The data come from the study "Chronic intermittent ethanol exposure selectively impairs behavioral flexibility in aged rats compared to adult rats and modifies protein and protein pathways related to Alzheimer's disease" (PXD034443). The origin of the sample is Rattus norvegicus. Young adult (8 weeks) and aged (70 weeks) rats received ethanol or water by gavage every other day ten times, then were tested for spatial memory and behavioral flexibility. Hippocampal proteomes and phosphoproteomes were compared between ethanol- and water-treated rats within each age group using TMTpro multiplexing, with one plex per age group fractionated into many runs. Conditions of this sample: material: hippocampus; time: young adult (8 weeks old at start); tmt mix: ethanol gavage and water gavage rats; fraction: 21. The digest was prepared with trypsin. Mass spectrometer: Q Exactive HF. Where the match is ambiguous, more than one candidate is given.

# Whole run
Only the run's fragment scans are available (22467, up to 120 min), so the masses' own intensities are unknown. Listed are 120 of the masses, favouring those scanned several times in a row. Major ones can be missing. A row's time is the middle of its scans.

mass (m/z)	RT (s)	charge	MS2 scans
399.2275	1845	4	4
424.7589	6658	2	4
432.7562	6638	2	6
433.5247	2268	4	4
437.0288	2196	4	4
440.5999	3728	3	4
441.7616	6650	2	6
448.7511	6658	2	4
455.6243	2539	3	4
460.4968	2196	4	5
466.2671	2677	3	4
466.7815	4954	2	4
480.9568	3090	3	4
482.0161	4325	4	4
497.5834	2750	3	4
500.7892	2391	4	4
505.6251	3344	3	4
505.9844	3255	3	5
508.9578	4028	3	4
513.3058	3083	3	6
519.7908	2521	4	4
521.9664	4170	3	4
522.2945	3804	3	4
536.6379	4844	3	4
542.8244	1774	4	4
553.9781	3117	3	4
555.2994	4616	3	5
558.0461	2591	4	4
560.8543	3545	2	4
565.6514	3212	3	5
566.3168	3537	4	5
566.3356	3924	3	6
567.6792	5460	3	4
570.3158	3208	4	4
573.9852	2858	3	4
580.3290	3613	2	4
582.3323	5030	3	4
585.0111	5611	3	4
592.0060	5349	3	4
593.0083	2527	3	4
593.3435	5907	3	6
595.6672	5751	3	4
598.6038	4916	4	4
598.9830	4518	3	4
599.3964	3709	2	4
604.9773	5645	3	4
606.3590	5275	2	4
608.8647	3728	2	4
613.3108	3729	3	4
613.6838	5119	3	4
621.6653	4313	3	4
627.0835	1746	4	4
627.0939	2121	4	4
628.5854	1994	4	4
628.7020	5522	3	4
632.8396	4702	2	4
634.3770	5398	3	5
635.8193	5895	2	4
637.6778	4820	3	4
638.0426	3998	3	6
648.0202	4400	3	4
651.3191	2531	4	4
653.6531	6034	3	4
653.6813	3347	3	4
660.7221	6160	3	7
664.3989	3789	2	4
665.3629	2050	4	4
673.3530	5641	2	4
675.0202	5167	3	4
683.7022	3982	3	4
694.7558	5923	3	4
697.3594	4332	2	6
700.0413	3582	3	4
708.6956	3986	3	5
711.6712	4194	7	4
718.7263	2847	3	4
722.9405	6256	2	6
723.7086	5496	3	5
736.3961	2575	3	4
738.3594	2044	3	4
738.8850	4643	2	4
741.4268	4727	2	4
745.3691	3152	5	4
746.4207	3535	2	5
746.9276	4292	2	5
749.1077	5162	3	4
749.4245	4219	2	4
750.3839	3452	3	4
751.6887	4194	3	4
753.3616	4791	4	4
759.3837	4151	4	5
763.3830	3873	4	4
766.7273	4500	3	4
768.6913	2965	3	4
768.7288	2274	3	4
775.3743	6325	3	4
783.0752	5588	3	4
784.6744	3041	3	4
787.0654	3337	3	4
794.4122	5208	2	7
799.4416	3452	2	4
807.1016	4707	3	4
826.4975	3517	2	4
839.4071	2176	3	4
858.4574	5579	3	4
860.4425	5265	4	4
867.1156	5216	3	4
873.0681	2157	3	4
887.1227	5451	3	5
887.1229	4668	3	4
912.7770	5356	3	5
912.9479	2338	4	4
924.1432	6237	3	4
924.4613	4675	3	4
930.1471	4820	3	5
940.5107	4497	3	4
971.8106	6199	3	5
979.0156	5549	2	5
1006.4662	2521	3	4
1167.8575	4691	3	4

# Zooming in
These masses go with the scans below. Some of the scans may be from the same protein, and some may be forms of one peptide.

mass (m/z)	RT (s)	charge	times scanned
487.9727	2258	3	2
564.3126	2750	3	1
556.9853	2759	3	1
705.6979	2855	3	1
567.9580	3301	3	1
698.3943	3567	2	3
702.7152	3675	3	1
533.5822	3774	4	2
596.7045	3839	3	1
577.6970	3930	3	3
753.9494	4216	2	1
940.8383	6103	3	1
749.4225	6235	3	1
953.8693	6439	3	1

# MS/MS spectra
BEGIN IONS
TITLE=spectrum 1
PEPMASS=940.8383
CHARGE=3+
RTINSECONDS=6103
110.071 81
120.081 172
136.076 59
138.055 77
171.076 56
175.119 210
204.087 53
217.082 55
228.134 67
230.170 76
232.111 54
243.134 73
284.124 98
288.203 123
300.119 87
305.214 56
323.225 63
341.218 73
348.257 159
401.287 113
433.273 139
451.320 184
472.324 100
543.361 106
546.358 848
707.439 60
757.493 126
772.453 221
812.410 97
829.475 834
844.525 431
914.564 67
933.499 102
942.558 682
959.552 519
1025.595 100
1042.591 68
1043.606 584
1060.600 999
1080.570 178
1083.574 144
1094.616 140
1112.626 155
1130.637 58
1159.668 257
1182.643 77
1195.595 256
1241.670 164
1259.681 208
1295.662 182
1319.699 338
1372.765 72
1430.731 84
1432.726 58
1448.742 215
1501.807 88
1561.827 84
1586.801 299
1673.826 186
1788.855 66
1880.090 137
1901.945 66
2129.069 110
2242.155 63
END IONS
Peptide call: (+304.21)-GALPEGITSELEC(+57.02)VTN(+0.98)STLAAIIR [99%]
Fragment assignments: 175.119 is y1 +R, 288.203 is y2 +I, 401.287 is y3 +I, 472.324 is y4 +A, 543.361 is y5 +A, 757.493 is y7 +TL, 844.525 is y8 +S, 959.552 is y9 +N(+0.98), 1060.600 is y10 +T, 1159.668 is y11 +V, 1319.699 is y12 +C(+57.02), 1448.742 is y13 +E, 1561.827 is y14 +L, 433.273 is b2 +(+304.21)-GA, 546.358 is b3 +L, 772.453 is b5 +PE, 829.475 is b6 +G, 942.558 is b7 +I, 1043.606 is b8 +T, 1130.637 is b9 +S, 1259.681 is b10 +E, 1372.765 is b11 +L, 1501.807 is b12 +E, 1042.591 is y10-18, 1430.731 is y13-18, 1025.595 is b8-18, 1112.626 is b9-18, 1241.670 is b10-18, 914.564 is a7, 217.082 is int. SE, 243.134 is int. EL, 284.124 is int. PEG, 305.214 is cleaved tag

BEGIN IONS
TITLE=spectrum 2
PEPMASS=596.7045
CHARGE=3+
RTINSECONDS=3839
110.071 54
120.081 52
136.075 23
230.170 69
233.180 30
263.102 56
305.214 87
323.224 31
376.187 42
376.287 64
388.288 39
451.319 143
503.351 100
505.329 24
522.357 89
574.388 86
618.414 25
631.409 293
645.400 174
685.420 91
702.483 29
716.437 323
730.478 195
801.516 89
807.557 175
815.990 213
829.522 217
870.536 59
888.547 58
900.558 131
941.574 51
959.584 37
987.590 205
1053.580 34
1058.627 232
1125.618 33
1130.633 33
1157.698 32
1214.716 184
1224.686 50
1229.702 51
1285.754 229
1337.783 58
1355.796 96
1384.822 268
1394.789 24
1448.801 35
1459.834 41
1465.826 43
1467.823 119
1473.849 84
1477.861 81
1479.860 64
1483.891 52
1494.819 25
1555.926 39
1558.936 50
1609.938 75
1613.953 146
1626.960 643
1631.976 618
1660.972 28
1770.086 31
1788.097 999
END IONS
Peptide call: (+304.21)-VVAGVASALAH(+57.02)K(+304.21) [90%]
Fragment assignments: 451.319 is y1 +K(+304.21), 645.400 is y2 +H(+57.02), 716.437 is y3 +A, 829.522 is y4 +L, 900.558 is y5 +A, 987.590 is y6 +S, 1058.627 is y7 +A, 1157.698 is y8 +V, 1214.716 is y9 +G, 1285.754 is y10 +A, 1384.822 is y11 +V, 503.351 is b2 +(+304.21)-VV, 574.388 is b3 +A, 631.409 is b4 +G, 730.478 is b5 +V, 801.516 is b6 +A, 888.547 is b7 +S, 959.584 is b8 +A, 1337.783 is b11 +LAH(+57.02), 870.536 is b7-18, 941.574 is b8-18, 376.287 is a1, 702.483 is a5, 1788.097 is prec, 110.071 is Imm-H, 305.214 is cleaved tag

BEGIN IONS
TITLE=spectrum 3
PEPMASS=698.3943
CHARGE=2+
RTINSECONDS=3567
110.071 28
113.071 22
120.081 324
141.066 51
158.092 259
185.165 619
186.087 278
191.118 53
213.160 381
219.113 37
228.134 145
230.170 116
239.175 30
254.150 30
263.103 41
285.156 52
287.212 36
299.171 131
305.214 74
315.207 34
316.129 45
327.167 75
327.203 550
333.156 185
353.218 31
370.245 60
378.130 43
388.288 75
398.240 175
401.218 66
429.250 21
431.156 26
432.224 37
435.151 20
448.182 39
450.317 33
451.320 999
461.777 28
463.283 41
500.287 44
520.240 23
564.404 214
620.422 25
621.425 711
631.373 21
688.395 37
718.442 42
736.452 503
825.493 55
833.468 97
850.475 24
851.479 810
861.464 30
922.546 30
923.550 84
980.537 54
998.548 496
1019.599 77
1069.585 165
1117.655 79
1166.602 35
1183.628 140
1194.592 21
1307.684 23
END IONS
Peptide call: VINAFDDGLK(+304.21) [99%]
Fragment assignments: 451.320 is y1 +K(+304.21), 564.404 is y2 +L, 621.425 is y3 +G, 736.452 is y4 +D, 851.479 is y5 +D, 998.548 is y6 +F, 1069.585 is y7 +A, 1183.628 is y8 +N, 213.160 is b2 +VI, 327.203 is b3 +N, 398.240 is b4 +A, 718.442 is y4-18, 833.468 is y5-18, 980.537 is y6-18, 1166.602 is y8-17, 185.165 is a2, 370.245 is a4, 158.092 is int. NA-28, 186.087 is int. NA, 191.118 is int. AF-28, 219.113 is int. AF, 228.134 is int. IN, 263.103 is int. FD, 299.171 is int. INA, 333.156 is int. NAF, 378.130 is int. FDD, 435.151 is int. FDDG, 448.182 is int. NAFD, 120.081 is Imm-F, 305.214 is cleaved tag

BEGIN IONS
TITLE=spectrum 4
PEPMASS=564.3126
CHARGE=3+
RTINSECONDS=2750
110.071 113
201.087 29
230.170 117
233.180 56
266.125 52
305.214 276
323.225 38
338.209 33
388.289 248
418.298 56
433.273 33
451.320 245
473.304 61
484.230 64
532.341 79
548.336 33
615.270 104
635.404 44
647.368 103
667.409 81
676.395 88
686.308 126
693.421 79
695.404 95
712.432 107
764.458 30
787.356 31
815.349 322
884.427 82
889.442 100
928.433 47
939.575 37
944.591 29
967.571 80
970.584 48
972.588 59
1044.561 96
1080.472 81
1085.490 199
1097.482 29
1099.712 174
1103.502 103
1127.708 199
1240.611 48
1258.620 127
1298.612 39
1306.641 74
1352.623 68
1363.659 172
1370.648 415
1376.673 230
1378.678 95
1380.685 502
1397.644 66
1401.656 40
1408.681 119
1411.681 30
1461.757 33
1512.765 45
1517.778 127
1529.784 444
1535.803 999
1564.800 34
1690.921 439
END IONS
Peptide call: not identified

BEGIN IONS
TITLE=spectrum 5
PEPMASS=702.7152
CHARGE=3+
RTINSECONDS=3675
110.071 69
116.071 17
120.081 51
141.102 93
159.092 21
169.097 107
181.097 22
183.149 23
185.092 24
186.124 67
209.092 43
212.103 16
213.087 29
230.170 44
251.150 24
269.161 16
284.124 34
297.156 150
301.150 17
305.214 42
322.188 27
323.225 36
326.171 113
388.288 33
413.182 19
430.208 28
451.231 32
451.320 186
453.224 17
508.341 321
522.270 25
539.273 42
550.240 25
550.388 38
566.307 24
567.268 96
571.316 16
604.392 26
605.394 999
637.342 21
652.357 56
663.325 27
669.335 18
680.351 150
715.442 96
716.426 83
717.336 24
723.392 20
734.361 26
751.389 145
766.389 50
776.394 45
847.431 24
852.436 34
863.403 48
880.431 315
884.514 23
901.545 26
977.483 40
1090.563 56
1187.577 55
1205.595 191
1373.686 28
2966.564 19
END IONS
Peptide call: NPFAHLAEPLDPAQPGK(+304.21) [99%]
Fragment assignments: 451.320 is y1 +K(+304.21), 508.341 is y2 +G, 605.394 is y3 +P, 901.545 is y6 +PAQ, 212.103 is b2 +NP, 430.208 is b4 +FA, 567.268 is b5 +H, 680.351 is b6 +L, 751.389 is b7 +A, 880.431 is b8 +E, 977.483 is b9 +P, 1090.563 is b10 +L, 1205.595 is b11 +D, 1373.686 is b13 +PA, 715.442 is y4-18, 716.426 is y4-17, 884.514 is y6-17, 413.182 is b4-17, 550.240 is b5-17, 663.325 is b6-17, 734.361 is b7-17, 863.403 is b8-17, 1187.577 is b11-18, 539.273 is a5, 652.357 is a6, 723.392 is a7, 852.436 is a8, 141.102 is int. PA-28, 169.097 is int. PA, 185.092 is int. DP-28, 213.087 is int. DP, 251.150 is int. HL, 284.124 is int. DPA, 297.156 is int. PAQ, 322.188 is int. AHL, 326.171 is int. PLD, 451.231 is int. HLAE, 453.224 is int. PFAH, 566.307 is int. PFAHL, 637.342 is int. PFAHLA, 110.071 is Imm-H, 120.081 is Imm-F, 305.214 is cleaved tag

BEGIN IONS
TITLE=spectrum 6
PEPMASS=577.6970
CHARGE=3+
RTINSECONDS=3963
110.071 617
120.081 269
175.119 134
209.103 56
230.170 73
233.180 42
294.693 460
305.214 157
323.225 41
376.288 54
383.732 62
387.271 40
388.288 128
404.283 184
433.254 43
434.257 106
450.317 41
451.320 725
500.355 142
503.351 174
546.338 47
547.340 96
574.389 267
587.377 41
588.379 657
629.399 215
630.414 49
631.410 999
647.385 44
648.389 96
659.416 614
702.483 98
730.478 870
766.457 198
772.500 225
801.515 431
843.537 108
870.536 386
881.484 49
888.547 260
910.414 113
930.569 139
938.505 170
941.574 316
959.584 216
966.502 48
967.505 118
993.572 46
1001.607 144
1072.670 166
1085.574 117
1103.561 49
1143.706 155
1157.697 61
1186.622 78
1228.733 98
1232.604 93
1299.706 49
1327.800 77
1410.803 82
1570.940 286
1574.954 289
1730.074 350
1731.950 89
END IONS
Against scan 2, the neutral mass is about 57.02 Da lighter. Recurring here: that scan's b2, b3, b4, b5, b6, b7, b8 and y1. Shifted by that mass: that scan's y2 to 588.379, y3 to 659.416, y4 to 772.500, y5 to 843.537, y6 to 930.569.
Peptide call: (+304.21)-VVAGVASALAHK(+304.21) [99%]
Fragment assignments: 451.320 is y1 +K(+304.21), 588.379 is y2 +H, 294.693 is y2^2+, 659.416 is y3 +A, 772.500 is y4 +L, 843.537 is y5 +A, 930.569 is y6 +S, 1001.607 is y7 +A, 1157.697 is y9 +GV, 1228.733 is y10 +A, 1327.800 is y11 +V, 404.283 is b1 +(+304.21)-V, 503.351 is b2 +V, 574.389 is b3 +A, 631.410 is b4 +G, 730.478 is b5 +V, 801.515 is b6 +A, 888.547 is b7 +S, 959.584 is b8 +A, 1072.670 is b9 +L, 1143.706 is b10 +A, 870.536 is b7-18, 941.574 is b8-18, 376.288 is a1, 702.483 is a5, 209.103 is int. AH, 110.071 is Imm-H, 305.214 is cleaved tag
Probable co-eluting peptide: (+304.21)-ELTFGDHELVIR, 3+, precursor 578.32. Ions: 175.119 is y1, 387.271 is y3, 500.355 is y4, 547.340 is b2, 629.399 is y5, 648.389 is b3, 766.457 is y6, 881.484 is y7, 938.505 is y8, 967.505 is b6, 1085.574 is y9, 1186.622 is y10, 1299.706 is y11

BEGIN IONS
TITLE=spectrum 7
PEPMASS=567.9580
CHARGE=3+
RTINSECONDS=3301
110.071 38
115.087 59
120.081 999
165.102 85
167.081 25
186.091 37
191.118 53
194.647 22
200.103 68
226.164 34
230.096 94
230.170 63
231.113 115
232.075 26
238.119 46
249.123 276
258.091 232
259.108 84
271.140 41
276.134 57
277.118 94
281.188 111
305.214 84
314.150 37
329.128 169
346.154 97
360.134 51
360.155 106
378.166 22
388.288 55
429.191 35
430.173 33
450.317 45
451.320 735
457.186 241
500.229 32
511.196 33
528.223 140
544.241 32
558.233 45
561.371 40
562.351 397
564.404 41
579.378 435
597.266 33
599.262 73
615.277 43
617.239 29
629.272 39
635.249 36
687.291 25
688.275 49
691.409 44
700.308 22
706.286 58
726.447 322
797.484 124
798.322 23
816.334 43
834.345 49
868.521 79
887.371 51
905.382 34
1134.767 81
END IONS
Peptide call: EFTPC(+57.02)AQAAFQK(+304.21) [99%]
Fragment assignments: 451.320 is y1 +K(+304.21), 226.164 is y1^2+, 579.378 is y2 +Q, 726.447 is y3 +F, 797.484 is y4 +A, 868.521 is y5 +A, 277.118 is b2 +EF, 378.166 is b3 +T, 635.249 is b5 +PC(+57.02), 706.286 is b6 +A, 834.345 is b7 +Q, 905.382 is b8 +A, 561.371 is y2-18, 562.351 is y2-17, 259.108 is b2-18, 360.155 is b3-18, 617.239 is b5-18, 688.275 is b6-18, 816.334 is b7-18, 887.371 is b8-18, 249.123 is a2, 200.103 is int. AQ, 230.096 is int. PC(+57.02)-28, 232.075 is int. C(+57.02)A, 258.091 is int. PC(+57.02), 271.140 is int. AQA, 276.134 is int. FQ, 329.128 is int. PC(+57.02)A, 360.134 is int. C(+57.02)AQ, 430.173 is int. TPC(+57.02)A, 457.186 is int. PC(+57.02)AQ, 528.223 is int. PC(+57.02)AQA, 599.262 is int. PC(+57.02)AQAA, 120.081 is Imm-F, 305.214 is cleaved tag

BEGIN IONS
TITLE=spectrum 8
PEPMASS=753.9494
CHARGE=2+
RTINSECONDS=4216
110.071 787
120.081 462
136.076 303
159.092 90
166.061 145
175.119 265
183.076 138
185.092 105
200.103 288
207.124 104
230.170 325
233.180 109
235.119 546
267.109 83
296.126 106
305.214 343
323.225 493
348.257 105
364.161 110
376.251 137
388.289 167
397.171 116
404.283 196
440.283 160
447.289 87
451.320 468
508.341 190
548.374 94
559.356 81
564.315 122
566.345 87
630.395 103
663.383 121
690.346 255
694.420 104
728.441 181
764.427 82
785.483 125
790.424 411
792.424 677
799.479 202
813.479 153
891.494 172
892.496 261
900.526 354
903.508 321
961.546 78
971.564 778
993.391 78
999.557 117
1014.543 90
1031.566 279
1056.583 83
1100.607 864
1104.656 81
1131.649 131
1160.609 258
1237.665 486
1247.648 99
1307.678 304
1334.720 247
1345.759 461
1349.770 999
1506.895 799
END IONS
Peptide call: (+304.21)-AAVN(-17.03)GLWGK(+304.21) [40%]; alternatively other [60%]
Fragment assignments: 451.320 is y1 +K(+304.21), 508.341 is y2 +G, 694.420 is y3 +W, 961.546 is y6 +N(-17.03)GL, 1131.649 is y8 +AV, 376.251 is b1 +(+304.21)-A, 447.289 is b2 +A, 813.479 is b6, 999.557 is b7 +W, 1056.583 is b8 +G, 348.257 is a1, 785.483 is a6, 971.564 is a7, 1506.895 is prec, 159.092 is Imm-W, 305.214 is cleaved tag

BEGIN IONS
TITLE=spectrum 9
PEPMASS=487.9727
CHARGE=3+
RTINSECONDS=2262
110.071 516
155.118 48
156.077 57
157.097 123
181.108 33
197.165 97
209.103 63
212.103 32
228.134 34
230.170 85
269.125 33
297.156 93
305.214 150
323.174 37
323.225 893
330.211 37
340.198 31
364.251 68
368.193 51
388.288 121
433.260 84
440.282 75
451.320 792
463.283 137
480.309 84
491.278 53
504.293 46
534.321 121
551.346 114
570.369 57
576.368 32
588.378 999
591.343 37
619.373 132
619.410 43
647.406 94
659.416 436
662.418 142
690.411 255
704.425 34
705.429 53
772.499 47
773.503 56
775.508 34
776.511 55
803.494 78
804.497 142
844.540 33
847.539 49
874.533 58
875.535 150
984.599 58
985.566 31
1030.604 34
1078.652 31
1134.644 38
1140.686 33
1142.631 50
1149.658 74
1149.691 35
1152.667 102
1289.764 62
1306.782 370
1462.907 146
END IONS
Against scan 6, this peptide measures about 269.17 Da lighter. The peaks in common include scan 6's y1, y2, y3 and y4. Moved by the same mass: scan 6's b7 to 619.373 (b4 here), b8 to 690.411 (b5 here), b9 to 803.494 (b6 here), b10 to 874.533 (b7 here).
Peptide call: (+304.21)-GVASALAHK(+304.21) [98%]
Fragment assignments: 451.320 is y1 +K(+304.21), 588.378 is y2 +H, 659.416 is y3 +A, 330.211 is y3^2+, 772.499 is y4 +L, 619.373 is b4, 690.411 is b5 +A, 803.494 is b6 +L, 874.533 is b7 +A, 570.369 is y2-18, 662.418 is a5, 181.108 is int. AH-28, 209.103 is int. AH, 110.071 is Imm-H, 305.214 is cleaved tag

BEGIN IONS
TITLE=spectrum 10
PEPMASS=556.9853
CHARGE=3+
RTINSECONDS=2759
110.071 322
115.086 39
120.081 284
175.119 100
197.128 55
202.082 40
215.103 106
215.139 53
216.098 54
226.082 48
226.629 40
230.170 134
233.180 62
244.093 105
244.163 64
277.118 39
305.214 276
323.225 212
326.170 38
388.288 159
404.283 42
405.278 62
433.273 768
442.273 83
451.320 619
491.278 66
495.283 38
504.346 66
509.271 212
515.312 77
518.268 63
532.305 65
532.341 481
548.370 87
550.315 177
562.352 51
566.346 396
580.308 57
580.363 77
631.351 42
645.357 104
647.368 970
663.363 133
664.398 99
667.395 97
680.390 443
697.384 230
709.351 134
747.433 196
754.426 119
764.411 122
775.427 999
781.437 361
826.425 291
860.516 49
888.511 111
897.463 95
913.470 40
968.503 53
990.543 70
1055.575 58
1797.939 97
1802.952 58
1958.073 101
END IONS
Peptide call: (+304.21)-QVDQLTNDK(+304.21) [99%]
Fragment assignments: 451.320 is y1 +K(+304.21), 566.346 is y2 +D, 680.390 is y3 +N, 781.437 is y4 +T, 433.273 is b1 +(+304.21)-Q, 532.341 is b2 +V, 647.368 is b3 +D, 775.427 is b4 +Q, 888.511 is b5 +L, 663.363 is y3-17, 764.411 is y4-17, 515.312 is b2-17, 405.278 is a1, 504.346 is a2, 747.433 is a4, 860.516 is a5, 197.128 is int. LT-18, 215.103 is int. VD, 215.139 is int. LT, 216.098 is int. TN, 244.093 is int. DQ, 305.214 is cleaved tag

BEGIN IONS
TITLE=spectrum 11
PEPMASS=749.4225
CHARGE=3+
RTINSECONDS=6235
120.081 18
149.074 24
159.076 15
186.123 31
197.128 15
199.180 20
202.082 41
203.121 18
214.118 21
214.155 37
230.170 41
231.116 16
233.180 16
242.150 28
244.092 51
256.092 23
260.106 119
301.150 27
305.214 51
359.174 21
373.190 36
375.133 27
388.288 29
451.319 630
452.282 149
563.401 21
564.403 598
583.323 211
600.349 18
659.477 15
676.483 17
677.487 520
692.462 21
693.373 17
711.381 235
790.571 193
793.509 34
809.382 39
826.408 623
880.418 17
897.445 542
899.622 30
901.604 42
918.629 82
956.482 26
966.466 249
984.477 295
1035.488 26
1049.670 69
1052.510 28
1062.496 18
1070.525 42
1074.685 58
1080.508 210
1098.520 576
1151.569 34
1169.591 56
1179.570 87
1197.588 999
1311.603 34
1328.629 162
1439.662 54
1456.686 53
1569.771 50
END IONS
Peptide call: (+304.21)-FMQDASNVMQILLK(+304.21) [99%]
Fragment assignments: 451.319 is y1 +K(+304.21), 564.403 is y2 +L, 677.487 is y3 +L, 790.571 is y4 +I, 918.629 is y5 +Q, 1049.670 is y6 +M, 452.282 is b1 +(+304.21)-F, 583.323 is b2 +M, 711.381 is b3 +Q, 826.408 is b4 +D, 897.445 is b5 +A, 984.477 is b6 +S, 1098.520 is b7 +N, 1197.588 is b8 +V, 1328.629 is b9 +M, 1456.686 is b10 +Q, 1569.771 is b11 +I, 659.477 is y3-18, 901.604 is y5-17, 693.373 is b3-18, 809.382 is b4-17, 880.418 is b5-17, 966.466 is b6-18, 1080.508 is b7-18, 1179.570 is b8-18, 1311.603 is b9-17, 1439.662 is b10-17, 956.482 is a6, 1070.525 is a7, 1169.591 is a8, 159.076 is int. AS, 186.123 is int. NV-28, 202.082 is int. SN, 203.121 is int. VM-28, 214.118 is int. NV, 214.155 is int. QI-28, 231.116 is int. VM, 242.150 is int. QI, 244.092 is int. QD, 260.106 is int. MQ, 301.150 is int. SNV, 359.174 is int. VMQ, 373.190 is int. MQI, 375.133 is int. MQD, 120.081 is Imm-F, 305.214 is cleaved tag

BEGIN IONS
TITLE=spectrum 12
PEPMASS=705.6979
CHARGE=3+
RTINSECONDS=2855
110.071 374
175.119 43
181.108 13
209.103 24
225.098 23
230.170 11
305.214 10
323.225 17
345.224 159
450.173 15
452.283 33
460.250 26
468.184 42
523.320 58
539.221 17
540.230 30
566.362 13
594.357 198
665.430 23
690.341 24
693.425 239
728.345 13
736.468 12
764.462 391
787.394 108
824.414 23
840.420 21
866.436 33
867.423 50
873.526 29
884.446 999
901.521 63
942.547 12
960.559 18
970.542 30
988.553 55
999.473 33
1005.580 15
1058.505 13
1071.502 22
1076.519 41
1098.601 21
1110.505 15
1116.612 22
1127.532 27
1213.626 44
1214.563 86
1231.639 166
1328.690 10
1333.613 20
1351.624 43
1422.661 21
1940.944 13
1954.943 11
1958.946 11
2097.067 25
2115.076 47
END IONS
Peptide call: (+304.21)-FAAVAHSQDPPTEDGLR [99%]
Fragment assignments: 175.119 is y1 +R, 345.224 is y3 +GL, 460.250 is y4 +D, 690.341 is y6 +TE, 787.394 is y7 +P, 884.446 is y8 +P, 999.473 is y9 +D, 1127.532 is y10 +Q, 1214.563 is y11 +S, 1351.624 is y12 +H, 1422.661 is y13 +A, 452.283 is b1 +(+304.21)-F, 523.320 is b2 +A, 594.357 is b3 +A, 693.425 is b4 +V, 764.462 is b5 +A, 901.521 is b6 +H, 988.553 is b7 +S, 1116.612 is b8 +Q, 1231.639 is b9 +D, 1328.690 is b10 +P, 866.436 is y8-18, 867.423 is y8-17, 1110.505 is y10-17, 1333.613 is y12-18, 970.542 is b7-18, 1098.601 is b8-18, 1213.626 is b9-18, 566.362 is a3, 665.430 is a4, 736.468 is a5, 873.526 is a6, 960.559 is a7, 2115.076 is prec, 181.108 is int. AH-28, 209.103 is int. AH, 225.098 is int. HS, 468.184 is int. HSQD, 540.230 is int. PPTED, 110.071 is Imm-H, 305.214 is cleaved tag

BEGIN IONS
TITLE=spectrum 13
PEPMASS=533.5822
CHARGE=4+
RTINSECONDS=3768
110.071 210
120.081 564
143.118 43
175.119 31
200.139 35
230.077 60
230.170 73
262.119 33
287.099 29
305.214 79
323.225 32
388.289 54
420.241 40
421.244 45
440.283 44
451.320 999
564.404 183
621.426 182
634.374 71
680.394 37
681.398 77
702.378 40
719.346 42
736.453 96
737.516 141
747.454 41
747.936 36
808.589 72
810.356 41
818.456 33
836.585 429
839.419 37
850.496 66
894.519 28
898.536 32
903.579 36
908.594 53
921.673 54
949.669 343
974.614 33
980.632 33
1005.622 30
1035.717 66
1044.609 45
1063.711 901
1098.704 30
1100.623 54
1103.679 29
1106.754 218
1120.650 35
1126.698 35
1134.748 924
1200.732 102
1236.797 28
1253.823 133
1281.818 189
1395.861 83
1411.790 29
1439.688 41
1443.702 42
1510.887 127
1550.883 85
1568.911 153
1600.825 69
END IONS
Peptide call: (+304.21)-K(+304.21)VINAFNDGLK(+304.21) [99%]
Fragment assignments: 451.320 is y1 +K(+304.21), 564.404 is y2 +L, 621.426 is y3 +G, 736.453 is y4 +D, 850.496 is y5 +N, 737.516 is b1 +(+304.21)-K(+304.21), 836.585 is b2 +V, 949.669 is b3 +I, 1063.711 is b4 +N, 1134.748 is b5 +A, 1281.818 is b6 +F, 1395.861 is b7 +N, 1510.887 is b8 +D, 1550.883 is b9-17, 808.589 is a2, 921.673 is a3, 1035.717 is a4, 1106.754 is a5, 1253.823 is a6, 230.077 is int. ND, 262.119 is int. FN, 287.099 is int. NDG, 120.081 is Imm-F, 305.214 is cleaved tag

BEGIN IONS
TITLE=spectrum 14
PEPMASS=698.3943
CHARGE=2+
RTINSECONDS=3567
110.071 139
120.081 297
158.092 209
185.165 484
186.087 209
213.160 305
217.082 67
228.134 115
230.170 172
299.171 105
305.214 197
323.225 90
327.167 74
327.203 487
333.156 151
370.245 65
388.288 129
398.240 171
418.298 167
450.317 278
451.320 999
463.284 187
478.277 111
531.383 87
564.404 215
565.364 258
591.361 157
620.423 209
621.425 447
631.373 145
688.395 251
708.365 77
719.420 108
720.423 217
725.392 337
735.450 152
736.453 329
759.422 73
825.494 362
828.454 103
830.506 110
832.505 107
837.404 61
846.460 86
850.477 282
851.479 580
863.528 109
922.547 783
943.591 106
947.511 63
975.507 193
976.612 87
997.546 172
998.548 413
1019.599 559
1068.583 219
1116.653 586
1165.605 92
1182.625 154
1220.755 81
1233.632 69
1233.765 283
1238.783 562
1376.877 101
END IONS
The same precursor as scan 3 and at about the same time. Recurring here: scan 3's b3, b4, y1, y2, y3, y4, y5 and y6.
Peptide call: VINAFDDGLK(+304.21) [99%]
Fragment assignments: 451.320 is y1 +K(+304.21), 564.404 is y2 +L, 621.425 is y3 +G, 736.453 is y4 +D, 851.479 is y5 +D, 998.548 is y6 +F, 213.160 is b2 +VI, 327.203 is b3 +N, 398.240 is b4 +A, 719.420 is y4-17, 185.165 is a2, 370.245 is a4, 299.171 is int. INA, 333.156 is int. NAF, 120.081 is Imm-F, 305.214 is cleaved tag

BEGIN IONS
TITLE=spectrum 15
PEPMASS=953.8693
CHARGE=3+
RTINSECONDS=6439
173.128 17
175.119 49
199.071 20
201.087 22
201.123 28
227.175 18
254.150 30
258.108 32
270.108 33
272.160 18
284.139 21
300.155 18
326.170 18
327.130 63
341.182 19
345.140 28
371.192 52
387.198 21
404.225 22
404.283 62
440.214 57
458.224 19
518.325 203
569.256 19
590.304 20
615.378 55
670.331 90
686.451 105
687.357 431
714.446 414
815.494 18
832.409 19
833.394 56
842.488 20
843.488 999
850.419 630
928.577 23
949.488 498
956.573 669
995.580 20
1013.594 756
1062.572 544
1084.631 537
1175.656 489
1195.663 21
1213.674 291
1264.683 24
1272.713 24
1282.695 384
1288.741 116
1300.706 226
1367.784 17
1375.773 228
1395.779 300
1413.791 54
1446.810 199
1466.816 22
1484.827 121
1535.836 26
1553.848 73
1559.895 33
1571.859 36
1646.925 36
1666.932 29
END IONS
Peptide call: (+304.21)-VNPVEIGAESLASLLIVYPWTQR [99%]
Fragment assignments: 175.119 is y1 +R, 404.225 is y3 +TQ, 590.304 is y4 +W, 687.357 is y5 +P, 850.419 is y6 +Y, 949.488 is y7 +V, 1062.572 is y8 +I, 1175.656 is y9 +L, 1288.741 is y10 +L, 1375.773 is y11 +S, 1446.810 is y12 +A, 1559.895 is y13 +L, 1646.925 is y14 +S, 404.283 is b1 +(+304.21)-V, 518.325 is b2 +N, 615.378 is b3 +P, 714.446 is b4 +V, 843.488 is b5 +E, 956.573 is b6 +I, 1013.594 is b7 +G, 1084.631 is b8 +A, 1213.674 is b9 +E, 1300.706 is b10 +S, 1413.791 is b11 +L, 1484.827 is b12 +A, 1571.859 is b13 +S, 387.198 is y3-17, 670.331 is y5-17, 832.409 is y6-18, 833.394 is y6-17, 995.580 is b7-18, 1195.663 is b9-18, 1282.695 is b10-18, 1395.779 is b11-18, 1466.816 is b12-18, 1553.848 is b13-18, 1666.932 is b14-18, 686.451 is a4, 815.494 is a5, 928.577 is a6, 1272.713 is a10, 173.128 is int. SL-28, 201.087 is int. AE, 201.123 is int. SL, 227.175 is int. LL, 254.150 is int. SLA-18, 258.108 is int. GAE, 272.160 is int. SLA, 284.139 is int. PW, 300.155 is int. EIG, 326.170 is int. PVE, 345.140 is int. GAES, 371.192 is int. EIGA, 440.214 is int. NPVE

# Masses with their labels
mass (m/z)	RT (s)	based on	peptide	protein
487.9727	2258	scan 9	(+304.21)-GVASALAHK(+304.21)	Hbb (or a close relative)
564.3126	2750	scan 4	unassigned	-
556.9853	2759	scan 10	(+304.21)-QVDQLTNDK(+304.21)	Vim
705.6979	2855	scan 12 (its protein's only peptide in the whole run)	(+304.21)-FAAVAHSQDPPTEDGLR	Mfsd10 (rests on one peptide)
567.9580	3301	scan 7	EFTPC(+57.02)AQAAFQK(+304.21)	Hbb (or a close relative)
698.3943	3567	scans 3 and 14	VINAFDDGLK(+304.21)	Hbb (or a close relative)
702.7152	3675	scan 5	NPFAHLAEPLDPAQPGK(+304.21)	Aco1
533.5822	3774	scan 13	(+304.21)-K(+304.21)VINAFNDGLK(+304.21)	Hbb (or a close relative)
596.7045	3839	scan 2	(+304.21)-VVAGVASALAH(+57.02)K(+304.21)	Hbb (or a close relative)
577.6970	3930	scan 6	(+304.21)-VVAGVASALAHK(+304.21)	Hbb (or a close relative)
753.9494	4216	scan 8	(+304.21)-AAVN(-17.03)GLWGK(+304.21) (only a guess)	Hbb (or a close relative), if the peptide is right
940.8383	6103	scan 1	(+304.21)-GALPEGITSELEC(+57.02)VTN(+0.98)STLAAIIR	Wasf3
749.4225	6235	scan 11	(+304.21)-FMQDASNVMQILLK(+304.21)	Ranbp6
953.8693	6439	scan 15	(+304.21)-VNPVEIGAESLASLLIVYPWTQR	a variant or close relative of Hbb

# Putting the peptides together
- Scans 2, 3, 6, 7, 9, 13, 14 and 15: 6 peptides of Hemoglobin subunit beta-1 (Hbb, P02091) or of its close relatives. Scan 8 may belong here too.